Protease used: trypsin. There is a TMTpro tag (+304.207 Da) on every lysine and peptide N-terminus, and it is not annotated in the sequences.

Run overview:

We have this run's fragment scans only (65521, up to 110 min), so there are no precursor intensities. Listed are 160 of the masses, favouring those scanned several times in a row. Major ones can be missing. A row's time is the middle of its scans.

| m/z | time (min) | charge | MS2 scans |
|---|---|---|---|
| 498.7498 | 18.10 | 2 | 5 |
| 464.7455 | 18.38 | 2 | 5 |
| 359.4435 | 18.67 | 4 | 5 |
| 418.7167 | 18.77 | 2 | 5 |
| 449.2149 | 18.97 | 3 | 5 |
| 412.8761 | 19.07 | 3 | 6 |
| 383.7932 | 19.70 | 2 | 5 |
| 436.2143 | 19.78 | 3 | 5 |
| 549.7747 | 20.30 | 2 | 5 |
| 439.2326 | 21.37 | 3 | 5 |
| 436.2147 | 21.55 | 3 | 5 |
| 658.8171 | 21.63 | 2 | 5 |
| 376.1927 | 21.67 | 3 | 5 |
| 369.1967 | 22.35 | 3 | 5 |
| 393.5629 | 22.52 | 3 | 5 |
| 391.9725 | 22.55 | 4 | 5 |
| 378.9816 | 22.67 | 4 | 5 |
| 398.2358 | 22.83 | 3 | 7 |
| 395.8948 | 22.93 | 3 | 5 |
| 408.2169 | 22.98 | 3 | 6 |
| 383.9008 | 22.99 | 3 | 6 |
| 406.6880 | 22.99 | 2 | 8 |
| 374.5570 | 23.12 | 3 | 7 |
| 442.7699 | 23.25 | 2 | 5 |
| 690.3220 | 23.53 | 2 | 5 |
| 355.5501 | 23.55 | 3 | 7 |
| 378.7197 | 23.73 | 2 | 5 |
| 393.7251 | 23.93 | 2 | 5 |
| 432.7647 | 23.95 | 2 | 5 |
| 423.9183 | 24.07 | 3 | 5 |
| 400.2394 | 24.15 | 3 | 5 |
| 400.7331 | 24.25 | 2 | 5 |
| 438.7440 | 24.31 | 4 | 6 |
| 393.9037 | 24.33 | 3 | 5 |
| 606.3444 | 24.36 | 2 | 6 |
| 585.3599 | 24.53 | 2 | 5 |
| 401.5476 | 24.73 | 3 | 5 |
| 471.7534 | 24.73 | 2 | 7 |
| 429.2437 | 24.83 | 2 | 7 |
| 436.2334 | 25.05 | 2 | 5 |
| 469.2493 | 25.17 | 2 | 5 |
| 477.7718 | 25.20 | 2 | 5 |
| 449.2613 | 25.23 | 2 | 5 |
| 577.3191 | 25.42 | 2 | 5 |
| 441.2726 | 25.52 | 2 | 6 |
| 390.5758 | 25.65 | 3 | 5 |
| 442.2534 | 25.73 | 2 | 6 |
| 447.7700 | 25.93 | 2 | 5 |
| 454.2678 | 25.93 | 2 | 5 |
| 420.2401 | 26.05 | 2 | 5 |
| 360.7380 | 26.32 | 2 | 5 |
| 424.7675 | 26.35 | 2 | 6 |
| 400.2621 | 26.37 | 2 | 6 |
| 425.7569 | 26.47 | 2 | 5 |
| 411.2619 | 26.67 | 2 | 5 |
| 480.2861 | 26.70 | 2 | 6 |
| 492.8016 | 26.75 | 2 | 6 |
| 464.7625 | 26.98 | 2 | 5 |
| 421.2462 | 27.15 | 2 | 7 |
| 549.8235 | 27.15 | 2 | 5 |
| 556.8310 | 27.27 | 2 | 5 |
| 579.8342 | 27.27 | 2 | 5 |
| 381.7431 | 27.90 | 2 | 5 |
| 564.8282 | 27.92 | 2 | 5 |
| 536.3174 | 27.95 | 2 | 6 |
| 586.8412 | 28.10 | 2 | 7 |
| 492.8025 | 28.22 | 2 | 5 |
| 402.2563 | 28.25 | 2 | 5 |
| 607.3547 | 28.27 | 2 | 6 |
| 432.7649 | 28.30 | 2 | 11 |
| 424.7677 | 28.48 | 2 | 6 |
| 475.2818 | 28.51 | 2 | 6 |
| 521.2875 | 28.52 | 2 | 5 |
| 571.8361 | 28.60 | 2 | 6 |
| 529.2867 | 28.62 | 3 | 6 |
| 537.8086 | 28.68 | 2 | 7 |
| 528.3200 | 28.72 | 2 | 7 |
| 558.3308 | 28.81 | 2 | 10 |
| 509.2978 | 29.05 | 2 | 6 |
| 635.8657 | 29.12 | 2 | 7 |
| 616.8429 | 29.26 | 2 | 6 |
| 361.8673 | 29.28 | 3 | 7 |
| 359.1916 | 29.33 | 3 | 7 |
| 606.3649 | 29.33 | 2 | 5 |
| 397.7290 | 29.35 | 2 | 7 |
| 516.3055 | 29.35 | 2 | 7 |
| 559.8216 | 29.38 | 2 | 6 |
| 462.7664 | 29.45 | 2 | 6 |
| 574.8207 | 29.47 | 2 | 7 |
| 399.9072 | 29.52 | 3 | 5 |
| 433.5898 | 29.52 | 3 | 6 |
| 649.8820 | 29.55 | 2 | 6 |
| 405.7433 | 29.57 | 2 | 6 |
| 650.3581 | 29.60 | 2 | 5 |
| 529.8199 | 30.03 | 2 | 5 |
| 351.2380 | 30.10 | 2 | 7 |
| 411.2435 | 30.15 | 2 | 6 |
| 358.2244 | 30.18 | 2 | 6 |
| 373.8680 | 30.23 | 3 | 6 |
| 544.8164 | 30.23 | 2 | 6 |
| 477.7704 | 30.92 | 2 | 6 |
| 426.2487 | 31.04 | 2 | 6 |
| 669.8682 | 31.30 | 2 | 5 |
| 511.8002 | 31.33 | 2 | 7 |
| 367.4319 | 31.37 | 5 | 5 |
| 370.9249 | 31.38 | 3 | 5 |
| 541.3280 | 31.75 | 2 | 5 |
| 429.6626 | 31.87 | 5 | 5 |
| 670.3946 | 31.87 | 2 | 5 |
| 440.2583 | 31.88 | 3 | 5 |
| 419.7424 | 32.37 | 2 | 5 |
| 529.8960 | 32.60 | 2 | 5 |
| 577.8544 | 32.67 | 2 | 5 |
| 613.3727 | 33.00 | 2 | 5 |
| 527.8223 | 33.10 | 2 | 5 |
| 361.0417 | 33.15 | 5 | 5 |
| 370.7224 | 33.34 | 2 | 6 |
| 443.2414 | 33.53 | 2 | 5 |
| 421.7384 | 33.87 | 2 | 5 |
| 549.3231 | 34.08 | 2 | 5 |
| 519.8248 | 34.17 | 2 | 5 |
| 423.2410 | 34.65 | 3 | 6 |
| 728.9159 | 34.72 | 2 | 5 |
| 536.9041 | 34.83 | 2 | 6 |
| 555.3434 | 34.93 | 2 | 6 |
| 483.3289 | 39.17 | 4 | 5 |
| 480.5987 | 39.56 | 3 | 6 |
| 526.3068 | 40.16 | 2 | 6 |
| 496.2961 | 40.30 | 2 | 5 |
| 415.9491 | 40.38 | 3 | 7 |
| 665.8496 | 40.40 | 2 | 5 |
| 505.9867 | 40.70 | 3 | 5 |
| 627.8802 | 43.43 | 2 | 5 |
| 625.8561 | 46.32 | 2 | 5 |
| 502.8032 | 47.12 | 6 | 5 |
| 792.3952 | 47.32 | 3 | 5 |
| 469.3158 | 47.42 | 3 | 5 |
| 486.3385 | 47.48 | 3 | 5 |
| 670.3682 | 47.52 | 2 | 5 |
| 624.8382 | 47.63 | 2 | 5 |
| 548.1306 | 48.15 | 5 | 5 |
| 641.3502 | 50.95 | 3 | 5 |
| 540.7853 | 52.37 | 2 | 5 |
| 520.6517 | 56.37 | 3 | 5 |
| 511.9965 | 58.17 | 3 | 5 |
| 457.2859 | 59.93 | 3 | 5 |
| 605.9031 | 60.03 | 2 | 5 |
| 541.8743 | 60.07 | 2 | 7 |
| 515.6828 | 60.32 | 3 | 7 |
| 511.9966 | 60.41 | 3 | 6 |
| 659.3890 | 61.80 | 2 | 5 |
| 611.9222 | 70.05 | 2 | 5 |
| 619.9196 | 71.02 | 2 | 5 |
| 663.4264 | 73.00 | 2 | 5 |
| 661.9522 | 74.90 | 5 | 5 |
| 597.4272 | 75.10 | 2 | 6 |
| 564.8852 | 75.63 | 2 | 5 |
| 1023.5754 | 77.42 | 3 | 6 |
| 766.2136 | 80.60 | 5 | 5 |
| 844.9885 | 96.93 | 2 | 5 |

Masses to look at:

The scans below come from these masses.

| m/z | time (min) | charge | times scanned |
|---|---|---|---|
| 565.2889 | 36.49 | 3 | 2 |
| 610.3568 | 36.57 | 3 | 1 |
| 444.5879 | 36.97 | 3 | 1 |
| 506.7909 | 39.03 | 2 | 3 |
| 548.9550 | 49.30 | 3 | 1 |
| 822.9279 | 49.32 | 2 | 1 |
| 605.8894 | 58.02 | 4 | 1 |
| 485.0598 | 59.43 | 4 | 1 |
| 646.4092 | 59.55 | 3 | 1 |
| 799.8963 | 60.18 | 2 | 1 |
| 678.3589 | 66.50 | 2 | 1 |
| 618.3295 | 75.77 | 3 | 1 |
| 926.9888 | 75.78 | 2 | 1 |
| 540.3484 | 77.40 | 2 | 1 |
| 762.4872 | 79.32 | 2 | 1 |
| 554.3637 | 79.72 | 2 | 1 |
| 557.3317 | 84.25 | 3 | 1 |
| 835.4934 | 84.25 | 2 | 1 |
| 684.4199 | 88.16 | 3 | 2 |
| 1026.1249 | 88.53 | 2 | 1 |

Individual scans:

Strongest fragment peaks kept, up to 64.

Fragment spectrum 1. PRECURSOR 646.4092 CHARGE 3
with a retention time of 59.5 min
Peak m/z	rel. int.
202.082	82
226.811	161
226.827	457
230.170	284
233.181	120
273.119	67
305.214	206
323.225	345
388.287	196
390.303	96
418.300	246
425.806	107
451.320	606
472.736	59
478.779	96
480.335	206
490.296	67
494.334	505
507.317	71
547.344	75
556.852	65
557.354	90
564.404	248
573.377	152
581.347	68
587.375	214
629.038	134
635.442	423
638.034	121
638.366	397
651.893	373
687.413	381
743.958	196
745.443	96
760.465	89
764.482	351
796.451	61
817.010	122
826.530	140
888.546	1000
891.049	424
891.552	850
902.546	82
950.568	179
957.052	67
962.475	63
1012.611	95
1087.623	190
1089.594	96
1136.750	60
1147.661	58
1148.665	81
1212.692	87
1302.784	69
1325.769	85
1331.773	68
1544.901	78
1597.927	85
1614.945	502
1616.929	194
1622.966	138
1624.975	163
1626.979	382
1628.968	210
Putative peptide: LKHWEAIK
Reliability: 99%
Matched peaks: 305.214 is whole tag | 390.303 is a1 | 418.300 is b1 | 425.806 is b2^2 | 451.320 is y1 | 494.334 is b3^2 | 507.317 is y7^3 | 564.404 is y2 | 587.375 is b4^2 | 635.442 is y3 | 651.893 is b5^2 | 687.413 is b6^2 | 743.958 is b7^2 | 760.465 is y7^2 | 764.482 is y4 | 950.568 is y5 | 1087.623 is y6 | 1302.784 is b5

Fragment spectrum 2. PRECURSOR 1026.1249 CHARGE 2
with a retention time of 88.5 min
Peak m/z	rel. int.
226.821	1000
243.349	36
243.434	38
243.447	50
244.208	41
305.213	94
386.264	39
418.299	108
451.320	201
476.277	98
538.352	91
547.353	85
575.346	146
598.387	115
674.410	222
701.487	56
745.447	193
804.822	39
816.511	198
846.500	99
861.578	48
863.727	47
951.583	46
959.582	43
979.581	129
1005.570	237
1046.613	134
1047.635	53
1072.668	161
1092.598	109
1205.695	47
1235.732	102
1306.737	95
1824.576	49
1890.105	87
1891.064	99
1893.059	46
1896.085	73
Putative peptide: LLGLDYPGGPLLSK
Reliability: 99%
Matched peaks: 305.213 is whole tag | 418.299 is b1 | 451.320 is y1 | 538.352 is y2 | 701.487 is b4 | 816.511 is b5 | 861.578 is y5 | 951.583 is a6 | 979.581 is b6 | 1072.668 is y8 | 1235.732 is y9

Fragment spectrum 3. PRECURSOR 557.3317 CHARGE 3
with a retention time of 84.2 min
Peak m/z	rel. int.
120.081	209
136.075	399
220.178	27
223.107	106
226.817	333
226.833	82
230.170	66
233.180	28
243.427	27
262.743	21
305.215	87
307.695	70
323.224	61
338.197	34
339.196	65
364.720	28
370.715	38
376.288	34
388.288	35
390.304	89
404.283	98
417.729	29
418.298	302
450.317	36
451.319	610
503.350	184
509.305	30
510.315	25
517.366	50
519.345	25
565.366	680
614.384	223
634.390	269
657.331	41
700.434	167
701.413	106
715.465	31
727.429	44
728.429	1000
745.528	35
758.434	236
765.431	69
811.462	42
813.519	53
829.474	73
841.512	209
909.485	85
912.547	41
Putative peptide: IFYLAGSYK
Reliability: 50%
Alternative assignments: LFYLAGSYK (confidence 50%)
I/L variants: identical fragment masses.
Matched peaks (top candidate): 120.081 is immonium F | 136.075 is immonium Y | 305.215 is whole tag | 307.695 is y2^2 | 370.715 is y4-18^2 | 390.304 is a1 | 418.298 is b1 | 451.319 is y1 | 565.366 is b2 | 614.384 is y2 | 700.434 is a3 | 701.413 is y3 | 728.429 is b3 | 758.434 is y4 | 811.462 is y5-18 | 813.519 is a4 | 829.474 is y5 | 841.512 is b4 | 912.547 is b5

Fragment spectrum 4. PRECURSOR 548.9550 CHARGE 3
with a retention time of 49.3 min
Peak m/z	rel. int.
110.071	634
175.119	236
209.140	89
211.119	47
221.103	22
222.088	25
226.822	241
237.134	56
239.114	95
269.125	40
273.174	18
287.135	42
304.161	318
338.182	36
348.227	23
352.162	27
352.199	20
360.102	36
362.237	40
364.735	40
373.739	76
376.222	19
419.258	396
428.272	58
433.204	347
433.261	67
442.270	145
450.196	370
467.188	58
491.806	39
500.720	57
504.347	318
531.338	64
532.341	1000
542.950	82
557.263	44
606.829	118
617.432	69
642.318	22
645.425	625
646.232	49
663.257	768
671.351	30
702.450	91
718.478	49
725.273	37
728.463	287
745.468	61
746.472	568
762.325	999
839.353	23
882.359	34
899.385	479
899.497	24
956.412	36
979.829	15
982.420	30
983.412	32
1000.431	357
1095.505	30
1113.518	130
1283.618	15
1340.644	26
Putative peptide: GGILTHVDDEER
Reliability: 99%
Matched peaks: 110.071 is immonium H | 175.119 is y1 | 209.140 is internal-HV-28 | 211.119 is internal-TH-28 | 221.103 is internal-TH-18 | 237.134 is internal-HV | 239.114 is internal-TH | 287.135 is y2-17 | 304.161 is y2 | 338.182 is internal-THV | 352.162 is internal-HVD | 352.199 is internal-LTH | 360.102 is internal-DDE | 362.237 is b1 | 419.258 is b2 | 433.204 is y3 | 433.261 is b6-18^2 | 442.270 is b6^2 | 450.196 is y7^2 | 467.188 is internal-HVDD | 491.806 is b7^2 | 500.720 is y8^2 | 504.347 is a3 | 532.341 is b3 | 542.950 is prec-18^3 | 557.263 is y9^2 | 606.829 is b9^2 | 617.432 is a4 | 642.318 is y11^2 | 645.425 is b4 | 646.232 is y5-17 | 663.257 is y5 | 671.351 is b10^2 | 718.478 is a5 | 728.463 is b5-18 | 746.472 is b5 | 762.325 is y6 | 882.359 is y7-17 | 899.385 is y7 | 982.420 is y8-18 | 983.412 is y8-17 | 1000.431 is y8 | 1095.505 is y9-18 | 1113.518 is y9 | 1283.618 is y11

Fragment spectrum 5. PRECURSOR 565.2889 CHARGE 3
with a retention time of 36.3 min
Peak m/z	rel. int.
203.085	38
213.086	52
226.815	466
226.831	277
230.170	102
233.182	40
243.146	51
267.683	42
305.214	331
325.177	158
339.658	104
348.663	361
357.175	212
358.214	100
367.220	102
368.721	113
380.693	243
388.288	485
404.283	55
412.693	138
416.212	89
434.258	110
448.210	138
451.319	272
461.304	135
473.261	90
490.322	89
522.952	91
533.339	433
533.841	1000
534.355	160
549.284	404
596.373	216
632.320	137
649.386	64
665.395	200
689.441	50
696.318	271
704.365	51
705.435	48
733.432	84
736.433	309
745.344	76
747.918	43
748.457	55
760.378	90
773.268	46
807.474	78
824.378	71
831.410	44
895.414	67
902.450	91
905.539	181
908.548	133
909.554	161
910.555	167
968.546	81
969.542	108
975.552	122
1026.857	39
Putative peptide: not identified

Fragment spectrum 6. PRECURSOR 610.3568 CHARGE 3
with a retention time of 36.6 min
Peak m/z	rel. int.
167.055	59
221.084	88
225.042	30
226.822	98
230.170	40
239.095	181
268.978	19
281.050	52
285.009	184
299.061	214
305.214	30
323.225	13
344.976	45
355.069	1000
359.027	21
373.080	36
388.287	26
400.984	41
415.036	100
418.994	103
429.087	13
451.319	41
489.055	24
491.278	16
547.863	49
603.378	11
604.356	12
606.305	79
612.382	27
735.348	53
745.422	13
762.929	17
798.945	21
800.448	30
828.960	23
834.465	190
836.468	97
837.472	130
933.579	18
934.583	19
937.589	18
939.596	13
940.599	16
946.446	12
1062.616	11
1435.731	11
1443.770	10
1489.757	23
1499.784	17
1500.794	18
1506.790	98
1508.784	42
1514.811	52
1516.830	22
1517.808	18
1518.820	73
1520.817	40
Putative peptide: GEDQ(deam)PNKK
Reliability: 75%
Matched peaks: 305.214 is whole tag | 451.319 is y1 | 491.278 is b2 | 547.863 is y4^2 | 604.356 is prec-18^3 | 606.305 is b3 | 612.382 is y5^2 | 735.348 is b4 | 946.446 is b6

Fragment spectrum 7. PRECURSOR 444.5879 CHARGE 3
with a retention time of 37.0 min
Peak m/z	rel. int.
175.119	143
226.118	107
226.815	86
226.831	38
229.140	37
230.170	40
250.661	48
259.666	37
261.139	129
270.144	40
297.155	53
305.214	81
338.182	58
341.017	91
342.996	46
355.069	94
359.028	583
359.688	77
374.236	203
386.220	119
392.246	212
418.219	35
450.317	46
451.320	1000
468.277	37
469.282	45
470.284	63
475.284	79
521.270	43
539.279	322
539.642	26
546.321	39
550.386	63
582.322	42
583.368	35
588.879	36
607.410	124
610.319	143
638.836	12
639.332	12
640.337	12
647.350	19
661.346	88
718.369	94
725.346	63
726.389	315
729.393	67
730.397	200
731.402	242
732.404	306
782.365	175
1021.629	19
Putative peptide: SM(ox)ADGVK
Reliability: 99%
Matched peaks: 305.214 is whole tag | 392.246 is b1 | 451.320 is y1 | 475.284 is b2-64 | 521.270 is b2-18 | 539.279 is b2 | 546.321 is b3-64 | 550.386 is y2 | 582.322 is a3 | 607.410 is y3 | 610.319 is b3 | 661.346 is b4-64 | 718.369 is b5-64 | 725.346 is b4 | 782.365 is b5

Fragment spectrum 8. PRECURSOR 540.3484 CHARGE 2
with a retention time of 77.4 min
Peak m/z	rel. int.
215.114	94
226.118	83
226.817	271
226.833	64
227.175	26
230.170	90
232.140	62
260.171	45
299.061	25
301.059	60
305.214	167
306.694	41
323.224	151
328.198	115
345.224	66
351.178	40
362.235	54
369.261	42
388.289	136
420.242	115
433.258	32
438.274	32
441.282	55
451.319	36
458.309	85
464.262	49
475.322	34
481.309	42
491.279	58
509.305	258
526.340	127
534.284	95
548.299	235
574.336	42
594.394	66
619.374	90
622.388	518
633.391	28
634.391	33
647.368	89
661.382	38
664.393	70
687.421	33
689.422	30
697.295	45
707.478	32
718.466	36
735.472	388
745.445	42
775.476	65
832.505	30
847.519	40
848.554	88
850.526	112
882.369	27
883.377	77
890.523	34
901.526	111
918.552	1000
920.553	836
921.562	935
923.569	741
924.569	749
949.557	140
Putative peptide: GFILLGR
Reliability: 95%
Matched peaks: 215.114 is y2-17 | 232.140 is y2 | 305.214 is whole tag | 328.198 is y3-17 | 345.224 is y3 | 362.235 is b1 | 441.282 is y4-17 | 458.309 is y4 | 481.309 is a2 | 509.305 is b2 | 594.394 is a3 | 622.388 is b3 | 707.478 is a4 | 718.466 is y6 | 735.472 is b4 | 848.554 is b5

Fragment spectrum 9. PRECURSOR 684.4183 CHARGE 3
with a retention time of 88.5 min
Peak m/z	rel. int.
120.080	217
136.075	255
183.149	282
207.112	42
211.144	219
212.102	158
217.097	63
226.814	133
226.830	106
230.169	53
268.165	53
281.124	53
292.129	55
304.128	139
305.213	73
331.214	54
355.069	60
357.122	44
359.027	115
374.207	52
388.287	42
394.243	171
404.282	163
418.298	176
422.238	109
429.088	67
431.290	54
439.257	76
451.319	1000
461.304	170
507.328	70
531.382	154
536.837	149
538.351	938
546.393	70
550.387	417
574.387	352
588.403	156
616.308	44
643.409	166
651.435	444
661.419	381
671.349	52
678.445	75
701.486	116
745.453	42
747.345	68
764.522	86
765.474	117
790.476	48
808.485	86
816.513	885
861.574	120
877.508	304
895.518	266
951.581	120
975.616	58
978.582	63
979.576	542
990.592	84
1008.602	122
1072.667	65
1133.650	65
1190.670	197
Same neutral mass as scan 2, in a different charge state and at about the same time. Recurring here: scan 2's b1, b4, b5, b6, y1, y2, y5 and y8.
Putative peptide: LLGLDYPGGPLLSK
Reliability: 99%
Matched peaks: 136.075 is immonium Y | 183.149 is internal-PL-28 | 211.144 is internal-PL | 212.102 is internal-PGG | 268.165 is internal-GPL | 305.213 is whole tag | 418.298 is b1 | 422.238 is internal-PGGPL | 431.290 is y5^2 | 451.319 is y1 | 531.382 is b2 | 536.837 is y8^2 | 538.351 is y2 | 588.403 is b3 | 651.435 is y3 | 701.486 is b4 | 764.522 is y4 | 816.513 is b5 | 861.574 is y5 | 951.581 is a6 | 975.616 is y7 | 979.576 is b6 | 1072.667 is y8 | 1133.650 is b8 | 1190.670 is b9
Probably co-isolated: VGLSFSLPIYQGGMVNSQVK (4+, m/z 683.89): 461.304 is b2 | 550.387 is y2 | 574.387 is b3 | 661.419 is b4 | 678.445 is y3 | 765.474 is y4 | 808.485 is b5 | 895.518 is b6 | 978.582 is y6 | 1008.602 is b7

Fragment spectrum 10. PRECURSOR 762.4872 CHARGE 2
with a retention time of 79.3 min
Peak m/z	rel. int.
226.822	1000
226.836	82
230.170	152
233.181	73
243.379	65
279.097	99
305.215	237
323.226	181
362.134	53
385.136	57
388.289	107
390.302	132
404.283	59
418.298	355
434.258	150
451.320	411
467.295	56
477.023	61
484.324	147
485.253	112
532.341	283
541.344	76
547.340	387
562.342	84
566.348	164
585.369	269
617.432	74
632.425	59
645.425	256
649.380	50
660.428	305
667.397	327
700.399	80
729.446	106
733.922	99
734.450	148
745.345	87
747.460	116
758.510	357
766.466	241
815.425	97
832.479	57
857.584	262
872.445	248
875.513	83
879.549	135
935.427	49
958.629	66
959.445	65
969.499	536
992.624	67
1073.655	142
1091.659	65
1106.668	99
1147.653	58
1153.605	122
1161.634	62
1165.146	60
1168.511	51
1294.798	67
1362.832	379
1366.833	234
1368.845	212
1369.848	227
Putative peptide: LNLLVTDK
Reliability: 99%
Matched peaks: 305.215 is whole tag | 390.302 is a1 | 418.298 is b1 | 451.320 is y1 | 532.341 is b2 | 566.348 is y2 | 617.432 is a3 | 645.425 is b3 | 649.380 is y3-18 | 667.397 is y3 | 758.510 is b4 | 766.466 is y4 | 857.584 is b5 | 879.549 is y5 | 958.629 is b6 | 992.624 is y6 | 1073.655 is b7 | 1106.668 is y7

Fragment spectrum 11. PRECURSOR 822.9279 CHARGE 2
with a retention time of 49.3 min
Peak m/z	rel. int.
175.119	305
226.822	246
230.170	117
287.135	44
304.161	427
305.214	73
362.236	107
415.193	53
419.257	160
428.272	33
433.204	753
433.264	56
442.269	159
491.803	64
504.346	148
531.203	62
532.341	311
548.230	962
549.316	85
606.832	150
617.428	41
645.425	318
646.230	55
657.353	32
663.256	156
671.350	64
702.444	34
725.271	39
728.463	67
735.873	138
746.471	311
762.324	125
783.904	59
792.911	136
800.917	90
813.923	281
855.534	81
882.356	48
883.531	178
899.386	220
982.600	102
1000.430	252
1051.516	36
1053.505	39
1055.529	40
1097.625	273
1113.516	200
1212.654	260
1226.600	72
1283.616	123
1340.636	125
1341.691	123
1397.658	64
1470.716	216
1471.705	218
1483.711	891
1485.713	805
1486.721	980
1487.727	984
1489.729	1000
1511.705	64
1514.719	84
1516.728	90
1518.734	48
Same neutral mass as scan 4, at another charge and at about the same time. The peaks in common include that scan's y2, y3, y5, y6, y7, y8, y9 and y11.
Putative peptide: GGILTHVDDEER
Reliability: 99%
Matched peaks: 175.119 is y1 | 287.135 is y2-17 | 304.161 is y2 | 305.214 is whole tag | 362.236 is b1 | 415.193 is y3-18 | 419.257 is b2 | 433.204 is y3 | 433.264 is b6-18^2 | 442.269 is b6^2 | 491.803 is b7^2 | 504.346 is a3 | 531.203 is y4-17 | 532.341 is b3 | 548.230 is y4 | 549.316 is b8^2 | 606.832 is b9^2 | 617.428 is a4 | 645.425 is b4 | 646.230 is y5-17 | 663.256 is y5 | 671.350 is b10^2 | 728.463 is b5-18 | 735.873 is b11^2 | 746.471 is b5 | 762.324 is y6 | 813.923 is prec-18^2 | 855.534 is a6 | 882.356 is y7-17 | 883.531 is b6 | 899.386 is y7 | 982.600 is b7 | 1000.430 is y8 | 1097.625 is b8 | 1113.516 is y9 | 1212.654 is b9 | 1226.600 is y10 | 1283.616 is y11 | 1341.691 is b10

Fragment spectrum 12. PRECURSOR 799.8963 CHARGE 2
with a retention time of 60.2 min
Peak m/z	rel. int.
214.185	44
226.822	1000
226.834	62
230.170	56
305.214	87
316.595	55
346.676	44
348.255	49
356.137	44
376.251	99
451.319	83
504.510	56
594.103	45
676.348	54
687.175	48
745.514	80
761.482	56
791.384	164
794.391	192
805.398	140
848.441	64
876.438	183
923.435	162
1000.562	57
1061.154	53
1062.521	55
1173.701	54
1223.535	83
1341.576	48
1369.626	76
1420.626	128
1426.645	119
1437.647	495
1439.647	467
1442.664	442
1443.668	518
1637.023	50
Putative peptide: ANGEEAWTNFR
Reliability: 85%
Matched peaks: 305.214 is whole tag | 348.255 is a1 | 376.251 is b1 | 676.348 is b4 | 791.384 is prec-17^2 | 794.391 is y6 | 805.398 is b5 | 848.441 is a6 | 876.438 is b6 | 923.435 is y7 | 1062.521 is b7 | 1223.535 is y10

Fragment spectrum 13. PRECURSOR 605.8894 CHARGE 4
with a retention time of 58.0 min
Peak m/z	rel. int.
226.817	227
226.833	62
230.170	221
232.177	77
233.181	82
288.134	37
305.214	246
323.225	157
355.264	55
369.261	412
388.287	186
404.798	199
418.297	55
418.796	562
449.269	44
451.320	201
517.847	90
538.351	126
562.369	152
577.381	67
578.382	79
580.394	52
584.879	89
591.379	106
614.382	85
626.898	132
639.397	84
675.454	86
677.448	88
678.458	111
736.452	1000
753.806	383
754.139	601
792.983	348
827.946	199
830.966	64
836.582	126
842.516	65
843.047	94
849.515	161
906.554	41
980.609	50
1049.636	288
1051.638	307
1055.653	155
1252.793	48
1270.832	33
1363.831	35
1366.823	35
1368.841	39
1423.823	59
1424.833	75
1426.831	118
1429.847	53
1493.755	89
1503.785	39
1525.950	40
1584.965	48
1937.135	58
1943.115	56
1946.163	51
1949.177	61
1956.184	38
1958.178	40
Putative peptide: KVPTFAKPTSK
Reliability: 99%
Matched peaks: 305.214 is whole tag | 369.261 is b1^2 | 418.796 is b2^2 | 451.320 is y1 | 517.847 is b4^2 | 538.351 is y2 | 562.369 is b7^3 | 584.879 is y5^2 | 591.379 is b5^2 | 626.898 is b6^2 | 639.397 is y3 | 736.452 is y4 | 792.983 is y9^2 | 836.582 is b2 | 842.516 is y10^2 | 843.047 is b7^2 | 849.515 is internal-PTFAK | 1252.793 is b6 | 1368.841 is y7-18 | 1584.965 is y9

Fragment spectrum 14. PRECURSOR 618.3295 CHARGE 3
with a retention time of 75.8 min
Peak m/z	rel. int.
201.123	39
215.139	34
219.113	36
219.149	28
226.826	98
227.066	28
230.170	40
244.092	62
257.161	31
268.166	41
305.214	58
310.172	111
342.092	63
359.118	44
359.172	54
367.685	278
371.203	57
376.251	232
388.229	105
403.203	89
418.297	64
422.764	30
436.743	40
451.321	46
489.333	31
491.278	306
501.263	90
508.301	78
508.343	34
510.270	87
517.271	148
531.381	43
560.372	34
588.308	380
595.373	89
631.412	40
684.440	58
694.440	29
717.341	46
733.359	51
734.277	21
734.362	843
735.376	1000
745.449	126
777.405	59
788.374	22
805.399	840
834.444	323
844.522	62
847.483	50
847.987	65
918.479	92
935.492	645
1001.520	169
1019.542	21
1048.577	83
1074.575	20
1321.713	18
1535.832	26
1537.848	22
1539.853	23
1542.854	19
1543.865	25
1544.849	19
Putative peptide: ADQDAITVFAENVR
Reliability: 99%
Matched peaks: 201.123 is internal-TV | 215.139 is internal-IT | 219.113 is internal-FA | 244.092 is internal-DQ | 257.161 is y2-17 | 305.214 is whole tag | 359.118 is internal-DQD | 371.203 is y3-17 | 376.251 is b1 | 388.229 is y3 | 491.278 is b2 | 517.271 is y4 | 588.308 is y5 | 717.341 is b4-17 | 734.362 is b4 | 735.376 is y6 | 777.405 is a5 | 788.374 is b5-17 | 805.399 is b5 | 834.444 is y7 | 918.479 is b6 | 935.492 is y8 | 1001.520 is b7-18 | 1048.577 is y9
Probably co-isolated: IAAANVPAFVSGK (3+, m/z 618.38): 451.321 is y1 | 489.333 is b2 | 508.343 is y2 | 560.372 is b3 | 595.373 is y3 | 631.412 is b4 | 694.440 is y4 | 745.449 is b5 | 844.522 is b6

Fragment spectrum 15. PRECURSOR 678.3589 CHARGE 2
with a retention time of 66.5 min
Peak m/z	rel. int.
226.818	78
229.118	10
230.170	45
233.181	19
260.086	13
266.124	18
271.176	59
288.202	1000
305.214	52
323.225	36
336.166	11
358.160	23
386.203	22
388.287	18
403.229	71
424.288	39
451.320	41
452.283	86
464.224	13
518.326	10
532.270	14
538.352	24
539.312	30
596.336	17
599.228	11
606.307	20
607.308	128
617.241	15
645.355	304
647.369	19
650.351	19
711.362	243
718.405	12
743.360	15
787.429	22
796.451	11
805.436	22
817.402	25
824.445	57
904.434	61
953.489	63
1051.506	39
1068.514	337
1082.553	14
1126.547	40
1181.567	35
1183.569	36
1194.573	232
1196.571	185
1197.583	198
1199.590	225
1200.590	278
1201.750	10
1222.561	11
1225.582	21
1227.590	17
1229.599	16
Putative peptide: FSGDLEDLR
Reliability: 99%
Matched peaks: 229.118 is internal-DL | 260.086 is internal-SGD | 271.176 is y2-17 | 288.202 is y2 | 305.214 is whole tag | 358.160 is internal-DLE | 386.203 is y3-17 | 403.229 is y3 | 424.288 is a1 | 452.283 is b1 | 532.270 is y4 | 539.312 is b2 | 596.336 is b3 | 645.355 is y5 | 711.362 is b4 | 743.360 is y6-17 | 796.451 is a5 | 817.402 is y7 | 824.445 is b5 | 904.434 is y8 | 953.489 is b6 | 1068.514 is b7

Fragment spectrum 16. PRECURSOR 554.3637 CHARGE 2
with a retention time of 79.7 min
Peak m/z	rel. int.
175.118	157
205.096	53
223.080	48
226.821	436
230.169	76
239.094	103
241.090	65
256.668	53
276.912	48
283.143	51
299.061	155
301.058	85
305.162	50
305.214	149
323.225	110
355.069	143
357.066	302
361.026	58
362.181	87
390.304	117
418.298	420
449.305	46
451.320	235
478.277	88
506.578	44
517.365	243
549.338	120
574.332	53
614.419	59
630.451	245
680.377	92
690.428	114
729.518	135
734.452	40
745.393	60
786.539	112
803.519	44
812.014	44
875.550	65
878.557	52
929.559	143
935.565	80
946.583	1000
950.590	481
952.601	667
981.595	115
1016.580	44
Putative peptide: IVLVGFR
Reliability: 98%
Matched peaks: 175.118 is y1 | 305.162 is y2-17 | 305.214 is whole tag | 362.181 is y3-17 | 390.304 is a1 | 418.298 is b1 | 478.277 is y4 | 517.365 is b2 | 574.332 is y5-17 | 630.451 is b3 | 690.428 is y6 | 729.518 is b4 | 786.539 is b5

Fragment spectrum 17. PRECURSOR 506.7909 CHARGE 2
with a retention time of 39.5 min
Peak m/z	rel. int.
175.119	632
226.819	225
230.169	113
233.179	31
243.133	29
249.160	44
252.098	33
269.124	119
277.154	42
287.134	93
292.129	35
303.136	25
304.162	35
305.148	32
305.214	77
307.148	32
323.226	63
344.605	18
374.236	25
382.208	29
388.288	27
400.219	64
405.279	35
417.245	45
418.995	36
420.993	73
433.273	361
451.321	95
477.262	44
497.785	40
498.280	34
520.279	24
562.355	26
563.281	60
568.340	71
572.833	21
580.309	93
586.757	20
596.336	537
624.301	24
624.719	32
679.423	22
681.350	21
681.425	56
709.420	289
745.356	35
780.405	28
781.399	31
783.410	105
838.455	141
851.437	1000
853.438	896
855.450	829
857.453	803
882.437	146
Putative peptide: unassigned

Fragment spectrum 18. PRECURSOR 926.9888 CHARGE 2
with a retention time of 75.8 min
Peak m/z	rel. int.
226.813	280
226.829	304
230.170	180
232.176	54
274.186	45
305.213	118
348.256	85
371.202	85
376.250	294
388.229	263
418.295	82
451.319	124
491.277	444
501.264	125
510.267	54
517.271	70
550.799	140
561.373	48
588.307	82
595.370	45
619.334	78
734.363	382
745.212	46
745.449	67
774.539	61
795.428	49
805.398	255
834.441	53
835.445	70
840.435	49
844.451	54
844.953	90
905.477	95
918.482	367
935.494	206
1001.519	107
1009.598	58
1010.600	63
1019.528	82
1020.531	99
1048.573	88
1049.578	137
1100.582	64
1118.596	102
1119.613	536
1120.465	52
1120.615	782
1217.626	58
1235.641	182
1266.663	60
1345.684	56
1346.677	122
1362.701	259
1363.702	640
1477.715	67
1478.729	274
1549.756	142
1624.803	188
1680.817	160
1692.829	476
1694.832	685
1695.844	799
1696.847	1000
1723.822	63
The same neutral mass as scan 14, in a different charge state and at about the same time. Shared peaks include that scan's b5, b6, y3, y4, y5, y7, y8 and y9.
Putative peptide: ADQDAITVFAENVR
Reliability: 99%
Matched peaks: 274.186 is y2 | 305.213 is whole tag | 348.256 is a1 | 371.202 is y3-17 | 376.250 is b1 | 388.229 is y3 | 491.277 is b2 | 517.271 is y4 | 588.307 is y5 | 619.334 is b3 | 734.363 is b4 | 805.398 is b5 | 834.441 is y7 | 918.482 is b6 | 935.494 is y8 | 1001.519 is b7-18 | 1019.528 is b7 | 1020.531 is b7 isotope | 1048.573 is y9 | 1100.582 is b8-18 | 1118.596 is b8 | 1119.613 is y10 | 1362.701 is y12 | 1477.715 is y13

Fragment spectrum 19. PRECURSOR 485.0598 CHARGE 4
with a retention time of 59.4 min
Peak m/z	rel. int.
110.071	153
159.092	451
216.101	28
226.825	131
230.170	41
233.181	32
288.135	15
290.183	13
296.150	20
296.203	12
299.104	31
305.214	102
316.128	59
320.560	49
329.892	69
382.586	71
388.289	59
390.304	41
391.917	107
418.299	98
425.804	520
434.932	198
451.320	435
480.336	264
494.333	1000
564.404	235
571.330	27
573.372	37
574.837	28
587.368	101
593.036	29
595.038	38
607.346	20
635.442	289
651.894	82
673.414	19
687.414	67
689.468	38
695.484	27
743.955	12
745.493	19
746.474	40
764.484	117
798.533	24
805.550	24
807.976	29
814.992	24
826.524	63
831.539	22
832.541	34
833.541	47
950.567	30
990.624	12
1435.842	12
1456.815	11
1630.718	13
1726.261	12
Same neutral mass as scan 1, at another charge and at about the same time. Recurring here: that scan's b5^2, b6^2, b7^2, y1, y2, y3, y4 and y5.
Putative peptide: LKHWEAIK
Reliability: 99%
Matched peaks: 110.071 is immonium H | 159.092 is immonium W | 288.135 is internal-WE-28 | 305.214 is whole tag | 316.128 is internal-WE | 329.892 is b3^3 | 390.304 is a1 | 391.917 is b4^3 | 418.299 is b1 | 425.804 is b2^2 | 434.932 is b5^3 | 451.320 is y1 | 494.333 is b3^2 | 564.404 is y2 | 587.368 is b4^2 | 635.442 is y3 | 651.894 is b5^2 | 687.414 is b6^2 | 743.955 is b7^2 | 746.474 is y4-18 | 764.484 is y4 | 950.567 is y5

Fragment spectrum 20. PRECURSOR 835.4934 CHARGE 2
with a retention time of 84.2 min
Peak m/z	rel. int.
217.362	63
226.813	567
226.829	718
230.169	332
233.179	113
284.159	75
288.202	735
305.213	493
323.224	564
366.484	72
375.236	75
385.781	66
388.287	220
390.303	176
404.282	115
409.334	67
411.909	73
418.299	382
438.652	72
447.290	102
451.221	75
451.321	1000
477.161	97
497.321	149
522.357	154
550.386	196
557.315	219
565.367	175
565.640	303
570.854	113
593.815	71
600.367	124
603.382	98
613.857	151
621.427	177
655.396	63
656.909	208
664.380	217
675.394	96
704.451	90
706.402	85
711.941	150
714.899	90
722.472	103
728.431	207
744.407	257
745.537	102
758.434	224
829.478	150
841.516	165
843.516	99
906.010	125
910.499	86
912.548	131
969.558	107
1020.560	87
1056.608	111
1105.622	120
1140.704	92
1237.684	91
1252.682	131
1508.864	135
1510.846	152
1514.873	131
Putative peptide: IFYLAGSYK
Reliability: 50%
Alternative assignments: LFYLAGSYK (confidence 50%)
I/L variants: identical fragment masses.
Matched peaks (top candidate): 305.213 is whole tag | 390.303 is a1 | 418.299 is b1 | 451.321 is y1 | 565.367 is b2 | 728.431 is b3 | 758.434 is y4 | 829.478 is y5 | 841.516 is b4 | 912.548 is b5 | 1056.608 is b7 | 1105.622 is y7 | 1252.682 is y8

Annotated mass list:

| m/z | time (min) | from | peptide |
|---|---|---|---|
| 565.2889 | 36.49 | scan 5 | unknown |
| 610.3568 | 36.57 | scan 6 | GEDQ(deam)PNKK (uncertain) |
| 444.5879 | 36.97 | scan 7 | SM(ox)ADGVK |
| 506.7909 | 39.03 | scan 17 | unknown |
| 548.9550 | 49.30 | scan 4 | GGILTHVDDEER |
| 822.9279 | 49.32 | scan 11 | GGILTHVDDEER |
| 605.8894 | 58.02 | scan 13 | KVPTFAKPTSK |
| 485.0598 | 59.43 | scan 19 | LKHWEAIK |
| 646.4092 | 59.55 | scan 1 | LKHWEAIK |
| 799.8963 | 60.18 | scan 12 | ANGEEAWTNFR |
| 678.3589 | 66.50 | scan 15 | FSGDLEDLR |
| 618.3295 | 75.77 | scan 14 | ADQDAITVFAENVR |
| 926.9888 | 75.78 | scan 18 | ADQDAITVFAENVR |
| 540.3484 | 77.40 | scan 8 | GFILLGR |
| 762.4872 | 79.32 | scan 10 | LNLLVTDK |
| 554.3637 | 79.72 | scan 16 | IVLVGFR |
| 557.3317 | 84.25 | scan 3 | IFYLAGSYK (I or L uncertain) |
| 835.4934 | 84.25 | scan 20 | IFYLAGSYK (I or L uncertain) |
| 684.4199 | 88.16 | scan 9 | LLGLDYPGGPLLSK |
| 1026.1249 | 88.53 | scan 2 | LLGLDYPGGPLLSK |